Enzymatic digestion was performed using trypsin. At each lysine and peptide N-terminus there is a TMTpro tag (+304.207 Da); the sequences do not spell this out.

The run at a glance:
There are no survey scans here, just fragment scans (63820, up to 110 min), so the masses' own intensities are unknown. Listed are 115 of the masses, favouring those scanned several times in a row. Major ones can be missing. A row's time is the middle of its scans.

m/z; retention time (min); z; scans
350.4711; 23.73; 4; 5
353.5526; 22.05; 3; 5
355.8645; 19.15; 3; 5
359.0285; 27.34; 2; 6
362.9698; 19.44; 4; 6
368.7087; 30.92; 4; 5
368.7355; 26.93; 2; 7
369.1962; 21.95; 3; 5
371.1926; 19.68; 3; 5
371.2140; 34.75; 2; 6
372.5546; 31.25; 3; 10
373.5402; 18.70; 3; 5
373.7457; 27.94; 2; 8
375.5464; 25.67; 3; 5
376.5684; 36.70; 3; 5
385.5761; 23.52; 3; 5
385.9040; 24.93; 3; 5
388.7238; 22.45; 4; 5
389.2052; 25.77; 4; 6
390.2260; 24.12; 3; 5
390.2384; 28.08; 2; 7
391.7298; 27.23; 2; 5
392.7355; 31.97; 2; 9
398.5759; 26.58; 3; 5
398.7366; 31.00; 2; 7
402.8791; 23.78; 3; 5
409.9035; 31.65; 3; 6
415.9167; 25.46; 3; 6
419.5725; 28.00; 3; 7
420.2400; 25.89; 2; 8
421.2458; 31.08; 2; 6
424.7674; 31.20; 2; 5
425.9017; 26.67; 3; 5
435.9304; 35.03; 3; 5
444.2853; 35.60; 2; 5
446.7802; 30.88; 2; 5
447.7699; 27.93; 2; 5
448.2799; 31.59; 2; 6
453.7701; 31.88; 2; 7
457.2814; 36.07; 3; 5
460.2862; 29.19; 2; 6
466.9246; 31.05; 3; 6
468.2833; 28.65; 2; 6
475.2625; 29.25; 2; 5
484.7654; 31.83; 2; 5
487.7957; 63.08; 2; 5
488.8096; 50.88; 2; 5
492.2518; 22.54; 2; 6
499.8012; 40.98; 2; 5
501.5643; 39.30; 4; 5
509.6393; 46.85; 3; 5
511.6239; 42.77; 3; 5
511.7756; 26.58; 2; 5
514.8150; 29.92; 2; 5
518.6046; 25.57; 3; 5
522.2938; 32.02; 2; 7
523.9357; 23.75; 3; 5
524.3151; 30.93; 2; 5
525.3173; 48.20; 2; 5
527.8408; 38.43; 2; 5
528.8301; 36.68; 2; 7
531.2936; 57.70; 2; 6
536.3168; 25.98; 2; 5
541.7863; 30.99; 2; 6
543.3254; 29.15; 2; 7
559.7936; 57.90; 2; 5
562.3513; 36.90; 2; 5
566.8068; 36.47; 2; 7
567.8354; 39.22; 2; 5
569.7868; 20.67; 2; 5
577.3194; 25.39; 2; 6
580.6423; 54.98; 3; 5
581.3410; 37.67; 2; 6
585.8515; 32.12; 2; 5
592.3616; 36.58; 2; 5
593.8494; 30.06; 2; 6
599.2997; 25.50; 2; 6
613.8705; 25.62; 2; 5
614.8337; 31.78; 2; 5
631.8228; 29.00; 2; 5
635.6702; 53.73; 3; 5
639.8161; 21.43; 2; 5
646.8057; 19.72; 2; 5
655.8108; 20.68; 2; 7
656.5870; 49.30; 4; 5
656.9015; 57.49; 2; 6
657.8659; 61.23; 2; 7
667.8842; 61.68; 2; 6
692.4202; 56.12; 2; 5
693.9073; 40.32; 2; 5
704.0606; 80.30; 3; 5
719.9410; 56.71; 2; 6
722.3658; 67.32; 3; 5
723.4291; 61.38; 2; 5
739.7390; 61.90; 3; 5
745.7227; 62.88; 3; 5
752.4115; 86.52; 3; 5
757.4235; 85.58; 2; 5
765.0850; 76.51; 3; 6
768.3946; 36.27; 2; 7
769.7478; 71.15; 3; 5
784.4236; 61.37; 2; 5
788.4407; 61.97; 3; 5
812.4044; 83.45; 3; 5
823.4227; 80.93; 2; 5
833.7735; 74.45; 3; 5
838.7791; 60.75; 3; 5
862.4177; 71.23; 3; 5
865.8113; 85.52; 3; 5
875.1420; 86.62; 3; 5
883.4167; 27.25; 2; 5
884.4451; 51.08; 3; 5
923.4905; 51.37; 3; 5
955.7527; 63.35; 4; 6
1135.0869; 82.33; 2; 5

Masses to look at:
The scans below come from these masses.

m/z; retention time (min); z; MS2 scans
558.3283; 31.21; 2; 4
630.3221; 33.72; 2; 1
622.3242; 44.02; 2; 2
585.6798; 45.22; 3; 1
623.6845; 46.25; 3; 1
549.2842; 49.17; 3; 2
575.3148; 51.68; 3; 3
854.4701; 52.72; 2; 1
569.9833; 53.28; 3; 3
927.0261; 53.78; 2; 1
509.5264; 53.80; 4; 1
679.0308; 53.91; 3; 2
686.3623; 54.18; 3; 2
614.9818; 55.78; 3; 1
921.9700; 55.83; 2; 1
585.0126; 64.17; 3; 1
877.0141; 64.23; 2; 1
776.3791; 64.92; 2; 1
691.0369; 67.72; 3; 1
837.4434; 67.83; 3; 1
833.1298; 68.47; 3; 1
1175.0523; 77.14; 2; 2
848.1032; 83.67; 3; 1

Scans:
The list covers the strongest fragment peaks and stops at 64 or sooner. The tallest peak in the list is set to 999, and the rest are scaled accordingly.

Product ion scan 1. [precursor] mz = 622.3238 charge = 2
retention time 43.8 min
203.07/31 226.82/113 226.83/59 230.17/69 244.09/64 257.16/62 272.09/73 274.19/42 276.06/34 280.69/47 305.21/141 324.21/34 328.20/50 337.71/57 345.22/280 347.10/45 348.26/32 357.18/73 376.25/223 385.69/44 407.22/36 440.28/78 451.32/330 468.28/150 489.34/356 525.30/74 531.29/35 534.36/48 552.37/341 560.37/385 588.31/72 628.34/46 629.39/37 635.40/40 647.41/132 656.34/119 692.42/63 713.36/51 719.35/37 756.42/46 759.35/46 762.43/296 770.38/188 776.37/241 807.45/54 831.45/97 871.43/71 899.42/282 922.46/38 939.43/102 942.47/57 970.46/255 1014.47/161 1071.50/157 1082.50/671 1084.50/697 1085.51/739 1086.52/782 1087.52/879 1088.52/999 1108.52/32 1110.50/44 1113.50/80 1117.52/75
Fragment ions: 274.19 y2 +VR; 345.22 y3 +A; 531.29 y5 +GE; 588.31 y6 +G; 719.35 y7 +M; 776.37 y8 +G; 468.28 b1 +Y; 525.30 b2 +G; 656.34 b3 +M; 713.36 b4 +G; 770.38 b5 +G; 899.42 b6 +E; 970.46 b7 +A; 257.16 y2-17; 328.20 y3-17; 759.35 y8-17; 440.28 a1; 628.34 a3; 871.43 a6; 942.47 a7; 305.21 intact tag
Plausible peptides: {"YGMGGEAVR": "99%"}

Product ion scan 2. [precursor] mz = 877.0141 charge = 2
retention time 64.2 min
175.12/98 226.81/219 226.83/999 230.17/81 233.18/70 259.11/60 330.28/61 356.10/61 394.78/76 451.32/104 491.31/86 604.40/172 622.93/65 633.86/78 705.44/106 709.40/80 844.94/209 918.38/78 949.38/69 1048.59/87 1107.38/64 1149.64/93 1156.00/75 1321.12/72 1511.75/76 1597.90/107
Fragment ions: 451.32 y1 +K; 709.40 y3 +EQ(+0.98); 1048.59 y6 +PEI; 1149.64 y7 +T; 491.31 b2 +SV; 604.40 b3 +I; 705.44 b4 +T
Plausible peptides: {"SVITPEIEQ(+0.98)K": "95%"}

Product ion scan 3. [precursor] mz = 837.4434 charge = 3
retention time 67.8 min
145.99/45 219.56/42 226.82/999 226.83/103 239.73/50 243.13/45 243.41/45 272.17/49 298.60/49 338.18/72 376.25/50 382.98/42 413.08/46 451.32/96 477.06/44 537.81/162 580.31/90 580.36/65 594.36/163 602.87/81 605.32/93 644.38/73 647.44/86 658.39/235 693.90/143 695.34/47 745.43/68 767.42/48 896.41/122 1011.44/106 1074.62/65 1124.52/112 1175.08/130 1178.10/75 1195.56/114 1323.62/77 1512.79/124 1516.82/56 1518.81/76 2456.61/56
Fragment ions: 338.18 y2 +YR; 580.31 y4 +IE; 695.34 y5 +D; 896.41 y7 +SN; 1011.44 y8 +D; 1124.52 y9 +L; 1195.56 y10 +A; 1323.62 y11 +Q; 1074.62 b7; 537.81 b7^2+; 594.36 b8^2+ +L; 658.39 b9^2+ +Q; 693.90 b10^2+ +A
Plausible peptides: {"RIEAVSNLQALDSNDIEYR": "99%"}

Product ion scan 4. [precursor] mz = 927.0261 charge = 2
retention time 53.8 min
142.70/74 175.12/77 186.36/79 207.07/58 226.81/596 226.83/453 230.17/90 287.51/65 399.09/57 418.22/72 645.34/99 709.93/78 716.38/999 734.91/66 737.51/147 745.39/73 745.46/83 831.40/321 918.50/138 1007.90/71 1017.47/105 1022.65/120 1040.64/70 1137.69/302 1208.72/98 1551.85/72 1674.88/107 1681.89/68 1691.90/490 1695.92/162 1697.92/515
Fragment ions: 175.12 y1 +R; 645.34 y5; 716.38 y6 +A; 831.40 y7 +D; 1017.47 y9 +AD; 737.51 b1 +K; 1022.65 b4 +VAD; 1137.69 b5 +D; 1208.72 b6 +A; 709.93 b8^2+ +PL; 918.50 prec-17^2+
Plausible peptides: {"KVADDAPLMER": "99%"}

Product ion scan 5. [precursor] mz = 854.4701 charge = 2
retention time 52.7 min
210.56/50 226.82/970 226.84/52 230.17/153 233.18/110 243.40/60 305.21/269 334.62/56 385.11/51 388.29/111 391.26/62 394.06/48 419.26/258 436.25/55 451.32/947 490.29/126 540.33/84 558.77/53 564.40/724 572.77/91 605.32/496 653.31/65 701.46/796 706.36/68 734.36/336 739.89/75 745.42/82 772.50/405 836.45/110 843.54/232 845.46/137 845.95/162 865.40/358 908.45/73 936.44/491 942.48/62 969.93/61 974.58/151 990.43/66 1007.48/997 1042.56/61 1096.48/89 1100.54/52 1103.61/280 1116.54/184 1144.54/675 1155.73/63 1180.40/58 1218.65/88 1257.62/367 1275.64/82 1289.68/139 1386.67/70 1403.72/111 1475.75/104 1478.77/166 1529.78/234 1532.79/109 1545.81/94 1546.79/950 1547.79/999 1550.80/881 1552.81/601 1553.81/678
Fragment ions: 451.32 y1 +K; 564.40 y2 +L; 701.46 y3 +H; 772.50 y4 +A; 843.54 y5 +A; 974.58 y6 +M; 1103.61 y7 +E; 1218.65 y8 +D; 1289.68 y9 +A; 419.26 b1 +N; 490.29 b2 +A; 605.32 b3 +D; 734.36 b4 +E; 865.40 b5 +M; 936.44 b6 +A; 1007.48 b7 +A; 1144.54 b8 +H; 572.77 b8^2+; 1257.62 b9 +L; 391.26 a1; 706.36 a4; 908.45 a6; 1116.54 a8; 845.46 prec-18^2+; 845.95 prec-17^2+; 305.21 intact tag
Plausible peptides: {"NADEMAAHLK": "99%"}

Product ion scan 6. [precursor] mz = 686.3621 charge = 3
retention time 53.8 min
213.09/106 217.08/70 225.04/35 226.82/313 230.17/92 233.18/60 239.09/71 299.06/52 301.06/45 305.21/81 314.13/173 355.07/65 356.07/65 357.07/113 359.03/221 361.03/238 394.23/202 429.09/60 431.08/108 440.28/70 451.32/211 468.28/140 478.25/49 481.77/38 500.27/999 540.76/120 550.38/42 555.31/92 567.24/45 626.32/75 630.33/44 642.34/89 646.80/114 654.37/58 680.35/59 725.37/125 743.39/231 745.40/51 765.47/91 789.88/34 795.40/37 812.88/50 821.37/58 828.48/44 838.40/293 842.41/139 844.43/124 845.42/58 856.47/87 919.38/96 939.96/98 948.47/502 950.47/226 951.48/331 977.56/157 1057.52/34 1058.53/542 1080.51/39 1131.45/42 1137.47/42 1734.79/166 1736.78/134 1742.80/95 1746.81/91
Fragment ions: 451.32 y1 +K; 550.38 y2 +V; 765.47 y4 +TN; 977.56 y6 +PD; 795.40 y12^2+; 468.28 b1 +Y; 555.31 b2 +S; 642.34 b3 +S; 743.39 b4 +T; 856.47 b5 +I; 1080.51 b7 +SD(+21.98); 725.37 b4-18; 440.28 a1; 828.48 a5; 680.35 prec-18^3+; 305.21 intact tag
Plausible peptides: {"YSSTISDPDTNVK + a sodium ion in place of a proton (+21.982 Da) (site open)": "90%"}

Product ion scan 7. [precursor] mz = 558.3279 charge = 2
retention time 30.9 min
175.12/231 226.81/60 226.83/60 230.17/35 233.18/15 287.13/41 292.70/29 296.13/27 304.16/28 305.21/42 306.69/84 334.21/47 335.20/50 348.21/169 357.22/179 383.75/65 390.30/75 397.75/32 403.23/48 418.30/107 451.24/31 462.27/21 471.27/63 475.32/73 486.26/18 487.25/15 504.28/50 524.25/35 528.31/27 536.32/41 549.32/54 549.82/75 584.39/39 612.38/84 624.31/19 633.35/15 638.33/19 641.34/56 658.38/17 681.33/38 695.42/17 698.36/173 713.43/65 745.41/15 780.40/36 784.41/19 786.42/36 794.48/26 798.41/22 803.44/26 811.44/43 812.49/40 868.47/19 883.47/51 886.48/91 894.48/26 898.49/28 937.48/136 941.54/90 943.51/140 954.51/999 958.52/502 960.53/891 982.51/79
Fragment ions: 175.12 y1 +R; 304.16 y2 +E; 403.23 y3 +V; 504.28 y4 +T; 641.34 y5 +H; 698.36 y6 +G; 418.30 b1 +I; 475.32 b2 +G; 612.38 b3 +H; 713.43 b4 +T; 357.22 b4^2+; 812.49 b5 +V; 941.54 b6 +E; 471.27 b6^2+; 287.13 y2-17; 486.26 y4-18; 487.25 y4-17; 624.31 y5-17; 681.33 y6-17; 695.42 b4-18; 348.21 b4-18^2+; 794.48 b5-18; 397.75 b5-18^2+; 462.27 b6-18^2+; 390.30 a1; 584.39 a3; 549.32 prec-18^2+; 549.82 prec-17^2+; 296.13 int GHT; 305.21 intact tag
Plausible peptides: {"IGHTVER": "99%"}

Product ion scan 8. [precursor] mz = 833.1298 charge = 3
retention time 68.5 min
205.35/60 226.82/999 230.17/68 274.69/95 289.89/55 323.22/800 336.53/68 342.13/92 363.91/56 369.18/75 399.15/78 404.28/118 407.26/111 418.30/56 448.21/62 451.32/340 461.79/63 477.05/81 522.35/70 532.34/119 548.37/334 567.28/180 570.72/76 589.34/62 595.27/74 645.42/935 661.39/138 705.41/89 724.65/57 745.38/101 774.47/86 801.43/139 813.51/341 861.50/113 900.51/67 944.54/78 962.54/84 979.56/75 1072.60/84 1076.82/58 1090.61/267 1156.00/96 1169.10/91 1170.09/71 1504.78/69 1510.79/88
Fragment ions: 451.32 y1 +K; 548.37 y2 +P; 274.69 y2^2+; 645.42 y3 +P; 323.22 y3^2+; 813.51 y5 +PA; 407.26 y5^2+; 418.30 b1 +L; 532.34 b2 +N; 661.39 b3 +E; 774.47 b4 +L; 861.50 b5 +S; 962.54 b6 +T; 1090.61 b7 +Q; 944.54 b6-18; 1072.60 b7-18; 342.13 int PED; 369.18 int DGPV; 399.15 int PEDG; 595.27 int PEDGPV
Plausible peptides: {"LNELSTQPEDGPVPAPPK": "99%"}

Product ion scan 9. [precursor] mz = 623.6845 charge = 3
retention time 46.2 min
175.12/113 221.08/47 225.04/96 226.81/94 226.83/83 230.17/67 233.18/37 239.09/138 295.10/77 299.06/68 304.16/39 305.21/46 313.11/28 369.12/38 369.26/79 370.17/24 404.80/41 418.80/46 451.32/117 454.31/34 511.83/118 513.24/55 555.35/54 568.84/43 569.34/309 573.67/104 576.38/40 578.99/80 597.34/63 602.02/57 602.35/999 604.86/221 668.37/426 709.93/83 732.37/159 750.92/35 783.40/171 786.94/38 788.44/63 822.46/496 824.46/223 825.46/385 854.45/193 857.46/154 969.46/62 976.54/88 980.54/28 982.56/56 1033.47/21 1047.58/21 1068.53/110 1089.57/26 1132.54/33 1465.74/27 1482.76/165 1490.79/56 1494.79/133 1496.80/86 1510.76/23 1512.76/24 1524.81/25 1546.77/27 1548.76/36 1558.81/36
Against scan 4, this peptide measures about 15.99 Da heavier. Recurring here: that scan's b8^2+ and y1. Shifted by that mass: scan 4's y6 to 732.37, y9 to 1033.47.
Fragment ions: 175.12 y1 +R; 304.16 y2 +E; 732.37 y6; 1033.47 y9 +ADD; 1132.54 y10 +V; 369.26 b1^2+ +K; 418.80 b2^2+ +V; 454.31 b3^2+ +A; 511.83 b4^2+ +D; 569.34 b5^2+ +D; 604.86 b6^2+ +A; 709.93 b8^2+ +PL; 597.34 y5-64; 668.37 y6-64; 783.40 y7-64; 969.46 y9-64; 1068.53 y10-64; 602.35 prec-64^3+; 305.21 intact tag
Plausible peptides: {"KVADDAPLM(+15.99)ER": "99%"}

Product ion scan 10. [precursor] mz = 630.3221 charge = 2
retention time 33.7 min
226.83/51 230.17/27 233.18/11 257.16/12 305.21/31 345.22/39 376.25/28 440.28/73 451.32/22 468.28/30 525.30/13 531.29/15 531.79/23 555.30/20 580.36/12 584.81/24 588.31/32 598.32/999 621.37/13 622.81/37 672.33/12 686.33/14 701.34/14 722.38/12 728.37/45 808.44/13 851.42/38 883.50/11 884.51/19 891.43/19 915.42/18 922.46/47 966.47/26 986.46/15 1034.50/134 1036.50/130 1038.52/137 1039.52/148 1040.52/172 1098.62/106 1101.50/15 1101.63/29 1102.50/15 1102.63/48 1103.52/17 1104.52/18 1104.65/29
Compared with scan 1, the neutral mass is about 16.00 Da heavier. Shared peaks include that scan's b1, b2, y3, y5 and y6. Moved by the same mass: that scan's b3 to 672.33, b6 to 915.42, b7 to 986.46.
Fragment ions: 345.22 y3 +AVR; 531.29 y5 +GE; 588.31 y6 +G; 468.28 b1 +Y; 525.30 b2 +G; 672.33 b3 +M(+15.99); 915.42 b6 +GGE; 986.46 b7 +A; 257.16 y2-17; 728.37 y8-64; 722.38 b5-64; 851.42 b6-64; 922.46 b7-64; 440.28 a1; 598.32 prec-64^2+; 305.21 intact tag
Plausible peptides: {"YGM(+15.99)GGEAVR": "90%"}

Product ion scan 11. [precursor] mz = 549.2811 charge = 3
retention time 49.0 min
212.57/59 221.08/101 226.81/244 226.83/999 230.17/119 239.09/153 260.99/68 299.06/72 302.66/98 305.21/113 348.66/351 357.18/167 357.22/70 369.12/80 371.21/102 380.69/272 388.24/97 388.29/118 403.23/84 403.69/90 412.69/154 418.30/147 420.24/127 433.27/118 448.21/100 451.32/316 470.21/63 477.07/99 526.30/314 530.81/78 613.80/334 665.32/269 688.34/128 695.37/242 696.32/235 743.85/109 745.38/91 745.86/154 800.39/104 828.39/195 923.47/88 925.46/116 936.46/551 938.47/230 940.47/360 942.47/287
Fragment ions: 388.24 y3 +GRR; 302.66 y5^2+ +TD; 613.80 y11^2+; 420.24 b1 +D; 665.32 b4 +MGG; 828.39 b5 +Y; 371.21 y3-17; 688.34 y6-17; 923.47 b6-18; 800.39 a5; 305.21 intact tag
Plausible peptides: {"DMGGYLTTDGRR": "80%"}

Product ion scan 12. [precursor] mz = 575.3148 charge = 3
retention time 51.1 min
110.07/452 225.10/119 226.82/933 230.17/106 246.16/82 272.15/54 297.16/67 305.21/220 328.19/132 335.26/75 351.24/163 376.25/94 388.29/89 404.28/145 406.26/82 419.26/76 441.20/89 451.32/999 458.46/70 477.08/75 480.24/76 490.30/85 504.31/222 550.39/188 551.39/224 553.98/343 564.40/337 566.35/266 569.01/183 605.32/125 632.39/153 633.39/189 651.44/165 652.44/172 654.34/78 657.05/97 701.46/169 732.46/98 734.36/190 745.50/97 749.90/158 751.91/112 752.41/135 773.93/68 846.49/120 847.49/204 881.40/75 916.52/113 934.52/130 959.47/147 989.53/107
Relative to scan 5, the neutral mass is about 16.00 Da heavier. Shared peaks include that scan's b1, b2, b3, b4, y1, y2 and y3. Shifted by that mass: scan 5's b5 to 881.40.
Fragment ions: 451.32 y1 +K; 564.40 y2 +L; 701.46 y3 +H; 351.24 y3^2+; 419.26 b1 +N; 490.30 b2 +A; 605.32 b3 +D; 734.36 b4 +E; 881.40 b5 +M(+15.99); 959.47 b7-64; 553.98 prec-64^3+; 110.07 imm(H); 305.21 intact tag
Plausible peptides: {"NADEM(+15.99)AAHLK": "99%"}

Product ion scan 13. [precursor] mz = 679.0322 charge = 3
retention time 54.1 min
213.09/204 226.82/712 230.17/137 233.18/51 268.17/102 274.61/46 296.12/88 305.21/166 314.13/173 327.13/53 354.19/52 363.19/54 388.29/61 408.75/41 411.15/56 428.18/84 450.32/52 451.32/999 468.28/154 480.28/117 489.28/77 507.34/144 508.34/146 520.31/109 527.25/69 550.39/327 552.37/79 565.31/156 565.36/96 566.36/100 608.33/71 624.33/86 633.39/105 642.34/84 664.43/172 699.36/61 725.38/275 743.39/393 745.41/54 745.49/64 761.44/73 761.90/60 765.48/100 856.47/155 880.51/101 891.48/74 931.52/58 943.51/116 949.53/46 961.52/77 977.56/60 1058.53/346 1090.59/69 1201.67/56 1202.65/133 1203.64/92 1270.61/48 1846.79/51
Relative to scan 6, this peptide measures about 21.99 Da lighter. Recurring here: that scan's b1, b3, b4, b5, y1, y2, y4 and y6. Shifted by that mass: that scan's b7 to 1058.53.
Fragment ions: 451.32 y1 +K; 550.39 y2 +V; 664.43 y3 +N; 765.48 y4 +T; 880.51 y5 +D; 977.56 y6 +P; 489.28 y6^2+; 468.28 b1 +Y; 642.34 b3 +SS; 743.39 b4 +T; 856.47 b5 +I; 943.51 b6 +S; 1058.53 b7 +D; 1270.61 b9 +PD; 480.28 y6-18^2+; 624.33 b3-18; 725.38 b4-18; 213.09 int DP; 296.12 int PDT-18; 314.13 int PDT; 428.18 int PDTN; 527.25 int PDTNV; 305.21 intact tag
Plausible peptides: {"YSSTISDPDTNVK": "99%"}

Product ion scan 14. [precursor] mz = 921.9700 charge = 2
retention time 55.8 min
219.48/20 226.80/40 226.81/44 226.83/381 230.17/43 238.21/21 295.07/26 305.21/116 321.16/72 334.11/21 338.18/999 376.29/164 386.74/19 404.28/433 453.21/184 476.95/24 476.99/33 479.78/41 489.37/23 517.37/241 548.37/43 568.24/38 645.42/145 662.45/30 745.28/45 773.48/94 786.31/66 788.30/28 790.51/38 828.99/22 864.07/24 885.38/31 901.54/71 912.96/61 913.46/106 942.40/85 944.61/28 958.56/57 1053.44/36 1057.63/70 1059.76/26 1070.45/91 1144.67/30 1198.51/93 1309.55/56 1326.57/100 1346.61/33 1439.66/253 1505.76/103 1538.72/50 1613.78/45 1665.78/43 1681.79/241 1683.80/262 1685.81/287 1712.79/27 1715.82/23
Fragment ions: 338.18 y2 +YR; 453.21 y3 +D; 568.24 y4 +D; 786.31 y6 +SM; 885.38 y7 +V; 942.40 y8 +G; 1070.45 y9 +Q; 1198.51 y10 +Q; 1326.57 y11 +Q; 1439.66 y12 +I; 404.28 b1 +V; 517.37 b2 +I; 645.42 b3 +Q; 773.48 b4 +Q; 901.54 b5 +Q; 958.56 b6 +G; 1057.63 b7 +V; 1144.67 b8 +S; 1505.76 b11 +MDD; 321.16 y2-17; 1053.44 y9-17; 1309.55 y11-17; 376.29 a1; 489.37 a2; 912.96 prec-18^2+; 913.46 prec-17^2+; 334.11 int SMD; 305.21 intact tag
Plausible peptides: {"VIQQQGVSMDDYR": "99%"}

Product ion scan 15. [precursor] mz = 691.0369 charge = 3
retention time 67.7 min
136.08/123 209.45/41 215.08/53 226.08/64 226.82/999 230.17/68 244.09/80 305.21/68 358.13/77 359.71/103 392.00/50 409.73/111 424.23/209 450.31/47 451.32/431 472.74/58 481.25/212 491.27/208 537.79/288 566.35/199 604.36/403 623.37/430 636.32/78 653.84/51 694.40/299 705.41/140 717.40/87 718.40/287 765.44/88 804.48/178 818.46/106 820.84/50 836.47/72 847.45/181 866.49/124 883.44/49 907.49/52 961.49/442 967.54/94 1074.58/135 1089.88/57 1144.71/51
Fragment ions: 451.32 y1 +K; 566.35 y2 +D; 623.37 y3 +G; 694.40 y4 +A; 765.44 y5 +A; 866.49 y6 +T; 491.27 b2 +DA; 604.36 b3 +L; 718.40 b4 +N; 847.45 b5 +E; 961.49 b6 +N; 1074.58 b7 +L; 226.08 int NE-18; 244.09 int NE; 358.13 int NEN; 305.21 intact tag
Plausible peptides: {"DALNENLMTAAGDK": "99%"}

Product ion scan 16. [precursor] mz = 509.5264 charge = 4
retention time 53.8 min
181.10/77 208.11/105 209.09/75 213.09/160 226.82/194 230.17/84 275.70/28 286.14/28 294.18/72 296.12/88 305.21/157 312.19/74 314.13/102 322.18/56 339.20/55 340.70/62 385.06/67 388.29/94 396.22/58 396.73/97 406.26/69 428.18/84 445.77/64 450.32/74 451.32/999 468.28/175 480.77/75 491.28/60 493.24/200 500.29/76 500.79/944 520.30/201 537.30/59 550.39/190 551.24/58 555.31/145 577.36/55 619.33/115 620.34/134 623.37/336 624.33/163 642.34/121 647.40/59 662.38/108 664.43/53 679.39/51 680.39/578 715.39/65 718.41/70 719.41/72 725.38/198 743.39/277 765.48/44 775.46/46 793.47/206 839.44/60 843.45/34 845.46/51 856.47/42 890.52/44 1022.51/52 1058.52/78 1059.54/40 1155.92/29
The same neutral mass as scan 13, at another charge and at about the same time. Shared peaks include scan 13's b3, b4, b5, b7, y1, y2, y3 and y4.
Fragment ions: 451.32 y1 +K; 550.39 y2 +V; 275.70 y2^2+; 664.43 y3 +N; 765.48 y4 +T; 468.28 b1 +Y; 555.31 b2 +S; 642.34 b3 +S; 743.39 b4 +T; 856.47 b5 +I; 1058.52 b7 +SD; 647.40 y3-17; 480.77 y6-17^2+; 537.30 b2-18; 624.33 b3-18; 725.38 b4-18; 715.39 a4; 296.12 int PDT-18; 314.13 int PDT; 428.18 int PDTN; 305.21 intact tag
Plausible peptides: {"YSSTISDPDTNVK": "99%"}

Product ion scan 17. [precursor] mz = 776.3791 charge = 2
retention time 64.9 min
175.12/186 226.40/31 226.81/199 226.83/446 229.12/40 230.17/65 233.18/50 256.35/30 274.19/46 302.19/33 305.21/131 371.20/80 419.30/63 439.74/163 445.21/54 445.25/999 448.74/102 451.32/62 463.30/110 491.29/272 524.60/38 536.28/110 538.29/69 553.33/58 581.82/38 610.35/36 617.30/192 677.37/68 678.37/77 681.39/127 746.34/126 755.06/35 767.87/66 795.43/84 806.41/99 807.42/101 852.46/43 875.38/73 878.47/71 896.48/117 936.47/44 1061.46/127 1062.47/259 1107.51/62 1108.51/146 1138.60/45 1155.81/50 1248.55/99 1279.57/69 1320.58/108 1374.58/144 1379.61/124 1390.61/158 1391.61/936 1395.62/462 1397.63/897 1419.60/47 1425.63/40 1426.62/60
Fragment ions: 175.12 y1 +R; 274.19 y2 +V; 445.25 y4 +GN; 617.30 y6 +GD; 746.34 y7 +E; 875.38 y8 +E; 1061.46 y9 +W; 491.29 b1 +W; 677.37 b2 +W; 806.41 b3 +E; 1107.51 b6 +EGD; 371.20 y3-17; 463.30 a1; 305.21 intact tag; 807.42 b3 iso1
Plausible peptides: {"WWEEGDGNVR": "99%"}

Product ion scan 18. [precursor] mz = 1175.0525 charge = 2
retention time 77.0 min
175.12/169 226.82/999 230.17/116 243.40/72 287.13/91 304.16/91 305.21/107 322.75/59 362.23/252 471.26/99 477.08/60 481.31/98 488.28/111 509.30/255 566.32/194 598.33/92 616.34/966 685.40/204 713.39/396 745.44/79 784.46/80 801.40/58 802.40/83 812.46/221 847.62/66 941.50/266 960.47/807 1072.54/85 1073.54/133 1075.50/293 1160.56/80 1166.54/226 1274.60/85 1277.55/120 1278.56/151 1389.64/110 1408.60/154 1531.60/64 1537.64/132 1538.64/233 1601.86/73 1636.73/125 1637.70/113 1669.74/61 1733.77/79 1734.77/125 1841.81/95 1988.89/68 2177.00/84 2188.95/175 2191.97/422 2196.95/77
Fragment ions: 175.12 y1 +R; 304.16 y2 +E; 488.28 y4 +AI; 616.34 y5 +Q; 802.40 y7 +AD; 960.47 y9 +SA; 1075.50 y10 +D; 1277.55 y12 +SD; 1408.60 y13 +M; 1537.64 y14 +E; 362.23 b1 +G; 509.30 b2 +F; 566.32 b3 +G; 713.39 b4 +F; 812.46 b5 +V; 941.50 b6 +E; 1072.54 b7 +M; 1274.60 b9 +SD; 1389.64 b10 +D; 1733.77 b14; 287.13 y2-17; 471.26 y4-17; 598.33 y5-18; 481.31 a2; 685.40 a4; 784.46 a5; 1166.54 prec-17^2+; 305.21 intact tag; 1278.56 y12 iso1; 1538.64 y14 iso1; 1734.77 b14 iso1
Plausible peptides: {"GFGFVEMSDDSAADQAIER": "99%"}

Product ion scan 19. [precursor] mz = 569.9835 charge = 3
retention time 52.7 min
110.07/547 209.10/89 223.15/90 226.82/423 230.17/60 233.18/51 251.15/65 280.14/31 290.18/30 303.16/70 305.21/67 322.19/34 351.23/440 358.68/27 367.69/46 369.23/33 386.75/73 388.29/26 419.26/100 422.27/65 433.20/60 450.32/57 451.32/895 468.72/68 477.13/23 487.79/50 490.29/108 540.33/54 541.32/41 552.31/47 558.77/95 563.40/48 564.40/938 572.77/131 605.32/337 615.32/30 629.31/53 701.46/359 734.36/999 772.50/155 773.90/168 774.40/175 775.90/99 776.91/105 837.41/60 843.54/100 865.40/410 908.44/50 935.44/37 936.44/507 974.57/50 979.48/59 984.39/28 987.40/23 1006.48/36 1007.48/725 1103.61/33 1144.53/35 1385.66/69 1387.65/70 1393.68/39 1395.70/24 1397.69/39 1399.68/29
The same neutral mass as scan 5, at another charge and at about the same time. Shared peaks include that scan's b8^2+, y1, y2, y3, y4, y5, y6 and y7.
Fragment ions: 451.32 y1 +K; 564.40 y2 +L; 701.46 y3 +H; 351.23 y3^2+; 772.50 y4 +A; 386.75 y4^2+; 843.54 y5 +A; 422.27 y5^2+; 974.57 y6 +M; 487.79 y6^2+; 1103.61 y7 +E; 552.31 y7^2+; 419.26 b1 +N; 490.29 b2 +A; 605.32 b3 +D; 734.36 b4 +E; 865.40 b5 +M; 936.44 b6 +A; 1007.48 b7 +A; 1144.53 b8 +H; 572.77 b8^2+; 629.31 b9^2+ +L; 837.41 a5; 908.44 a6; 979.48 a7; 209.10 int AH; 223.15 int HL-28; 251.15 int HL; 280.14 int AAH; 322.19 int AHL; 110.07 imm(H); 305.21 intact tag
Plausible peptides: {"NADEMAAHLK": "99%"}

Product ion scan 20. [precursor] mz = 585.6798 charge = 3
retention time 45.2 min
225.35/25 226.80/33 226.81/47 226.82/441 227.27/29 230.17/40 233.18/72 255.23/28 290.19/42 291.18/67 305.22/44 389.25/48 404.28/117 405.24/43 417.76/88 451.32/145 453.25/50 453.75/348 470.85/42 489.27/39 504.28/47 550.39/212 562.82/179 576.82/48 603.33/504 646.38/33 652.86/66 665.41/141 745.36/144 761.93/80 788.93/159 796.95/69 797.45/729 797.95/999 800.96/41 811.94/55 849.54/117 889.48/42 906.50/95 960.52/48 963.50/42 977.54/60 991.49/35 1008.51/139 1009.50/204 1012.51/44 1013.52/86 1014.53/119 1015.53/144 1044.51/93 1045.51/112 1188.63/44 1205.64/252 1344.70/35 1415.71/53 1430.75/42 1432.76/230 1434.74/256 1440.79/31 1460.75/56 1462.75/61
Fragment ions: 451.32 y1 +K; 550.39 y2 +V; 665.41 y3 +D; 849.54 y5 +AI; 906.50 b5; 453.75 b5^2+; 977.54 b6 +A; 489.27 b6^2+; 1205.64 b8 +ID; 603.33 b8^2+; 652.86 b9^2+ +V; 646.38 b3-17; 889.48 b5-17; 960.52 b6-17; 1188.63 b8-17; 305.22 intact tag
Plausible peptides: {"TRTQDAIDVK": "99%"}

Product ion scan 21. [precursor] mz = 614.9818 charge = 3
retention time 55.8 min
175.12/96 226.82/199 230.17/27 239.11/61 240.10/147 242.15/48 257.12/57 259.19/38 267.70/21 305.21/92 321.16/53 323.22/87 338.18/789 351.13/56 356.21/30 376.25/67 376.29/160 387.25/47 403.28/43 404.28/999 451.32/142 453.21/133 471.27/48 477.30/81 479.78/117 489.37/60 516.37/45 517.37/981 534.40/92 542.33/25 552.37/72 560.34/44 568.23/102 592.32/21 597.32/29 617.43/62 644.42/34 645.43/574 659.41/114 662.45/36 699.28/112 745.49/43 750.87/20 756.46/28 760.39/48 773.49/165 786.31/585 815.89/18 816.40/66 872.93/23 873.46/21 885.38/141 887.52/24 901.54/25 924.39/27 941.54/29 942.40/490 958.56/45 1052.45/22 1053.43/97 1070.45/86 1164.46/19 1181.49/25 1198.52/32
The same neutral mass as scan 14, in a different charge state and at about the same time. Recurring here: that scan's y2, y3, y4, y6, y7, y8, y9 and y10.
Fragment ions: 175.12 y1 +R; 338.18 y2 +Y; 453.21 y3 +D; 568.23 y4 +D; 699.28 y5 +M; 786.31 y6 +S; 885.38 y7 +V; 942.40 y8 +G; 1070.45 y9 +Q; 1198.52 y10 +Q; 404.28 b1 +V; 517.37 b2 +I; 645.43 b3 +Q; 773.49 b4 +Q; 901.54 b5 +Q; 958.56 b6 +G; 321.16 y2-17; 924.39 y8-18; 1052.45 y9-18; 1053.43 y9-17; 1181.49 y10-17; 756.46 b4-17; 941.54 b6-17; 376.29 a1; 489.37 a2; 617.43 a3; 745.49 a4; 242.15 int IQ; 257.12 int QQ; 305.21 intact tag
Plausible peptides: {"VIQQQGVSMDDYR": "99%"}

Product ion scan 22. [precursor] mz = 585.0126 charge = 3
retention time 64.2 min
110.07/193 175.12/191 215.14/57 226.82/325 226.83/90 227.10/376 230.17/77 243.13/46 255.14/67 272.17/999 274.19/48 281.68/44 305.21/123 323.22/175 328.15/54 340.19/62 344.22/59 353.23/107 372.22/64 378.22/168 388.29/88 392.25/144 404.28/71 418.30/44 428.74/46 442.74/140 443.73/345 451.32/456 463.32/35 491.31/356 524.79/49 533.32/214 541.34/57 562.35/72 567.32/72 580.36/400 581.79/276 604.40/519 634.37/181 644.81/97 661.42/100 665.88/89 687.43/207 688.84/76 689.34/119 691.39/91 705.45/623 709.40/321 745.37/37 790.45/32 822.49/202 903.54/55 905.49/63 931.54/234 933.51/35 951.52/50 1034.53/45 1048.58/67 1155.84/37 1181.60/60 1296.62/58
Same neutral mass as scan 2, in a different charge state and at about the same time. The peaks in common include that scan's b2, b3, b4, y1, y3 and y6.
Fragment ions: 451.32 y1 +K; 580.36 y2 +Q(+0.98); 709.40 y3 +E; 822.49 y4 +I; 951.52 y5 +E; 1048.58 y6 +P; 524.79 y6^2+; 392.25 b1 +S; 491.31 b2 +V; 604.40 b3 +I; 705.45 b4 +T; 931.54 b6 +PE; 562.35 y2-18; 691.39 y3-18; 933.51 y5-18; 687.43 b4-18; 463.32 a2; 903.54 a6; 328.15 int TPE; 340.19 int PEI; 305.21 intact tag
Plausible peptides: {"SVITPEIEQ(+0.98)K": "99%"}

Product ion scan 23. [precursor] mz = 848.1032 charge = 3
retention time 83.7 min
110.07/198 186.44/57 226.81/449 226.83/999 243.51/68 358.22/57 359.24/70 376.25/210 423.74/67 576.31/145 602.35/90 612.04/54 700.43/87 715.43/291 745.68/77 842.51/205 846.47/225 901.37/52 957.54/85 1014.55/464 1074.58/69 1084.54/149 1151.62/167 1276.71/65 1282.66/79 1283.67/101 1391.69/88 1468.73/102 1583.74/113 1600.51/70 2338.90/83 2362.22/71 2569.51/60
Fragment ions: 359.24 y3 +AIR; 700.43 y6 +LVE; 842.51 y8 +AA; 957.54 y9 +D; 1014.55 y10 +G; 1151.62 y11 +H; 576.31 y11^2+; 1282.66 y12 +M; 1468.73 y14 +GE; 1583.74 y15 +D; 376.25 b1 +A; 602.35 b3 +PE; 715.43 b4 +L; 846.47 b5 +M; 1074.58 b7 +ID; 1391.69 b10 +GEM; 358.22 int LMI; 110.07 imm(H); 1283.67 y12 iso1
Plausible peptides: {"APELMIDGEMHGDAALVEAIR": "99%"}

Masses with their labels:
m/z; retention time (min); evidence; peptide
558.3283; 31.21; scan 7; IGHTVER
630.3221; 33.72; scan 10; YGM(+15.99)GGEAVR
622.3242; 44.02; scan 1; YGMGGEAVR
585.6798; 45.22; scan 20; TRTQDAIDVK
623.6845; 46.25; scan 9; KVADDAPLM(+15.99)ER
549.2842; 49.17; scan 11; DMGGYLTTDGRR (uncertain)
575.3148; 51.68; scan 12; NADEM(+15.99)AAHLK
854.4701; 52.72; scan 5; NADEMAAHLK
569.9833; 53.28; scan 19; NADEMAAHLK
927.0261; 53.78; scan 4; KVADDAPLMER
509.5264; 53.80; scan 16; YSSTISDPDTNVK
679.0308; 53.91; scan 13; YSSTISDPDTNVK
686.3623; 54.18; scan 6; YSSTISDPDTNVK with a sodium ion in place of a proton (+21.982 Da) (unlocalised)
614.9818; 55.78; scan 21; VIQQQGVSMDDYR
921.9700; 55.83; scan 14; VIQQQGVSMDDYR
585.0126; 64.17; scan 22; SVITPEIEQ(+0.98)K
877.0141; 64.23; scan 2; SVITPEIEQ(+0.98)K
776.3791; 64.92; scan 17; WWEEGDGNVR
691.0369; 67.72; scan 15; DALNENLMTAAGDK
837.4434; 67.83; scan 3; RIEAVSNLQALDSNDIEYR
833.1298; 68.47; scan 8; LNELSTQPEDGPVPAPPK
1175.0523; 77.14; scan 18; GFGFVEMSDDSAADQAIER
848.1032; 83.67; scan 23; APELMIDGEMHGDAALVEAIR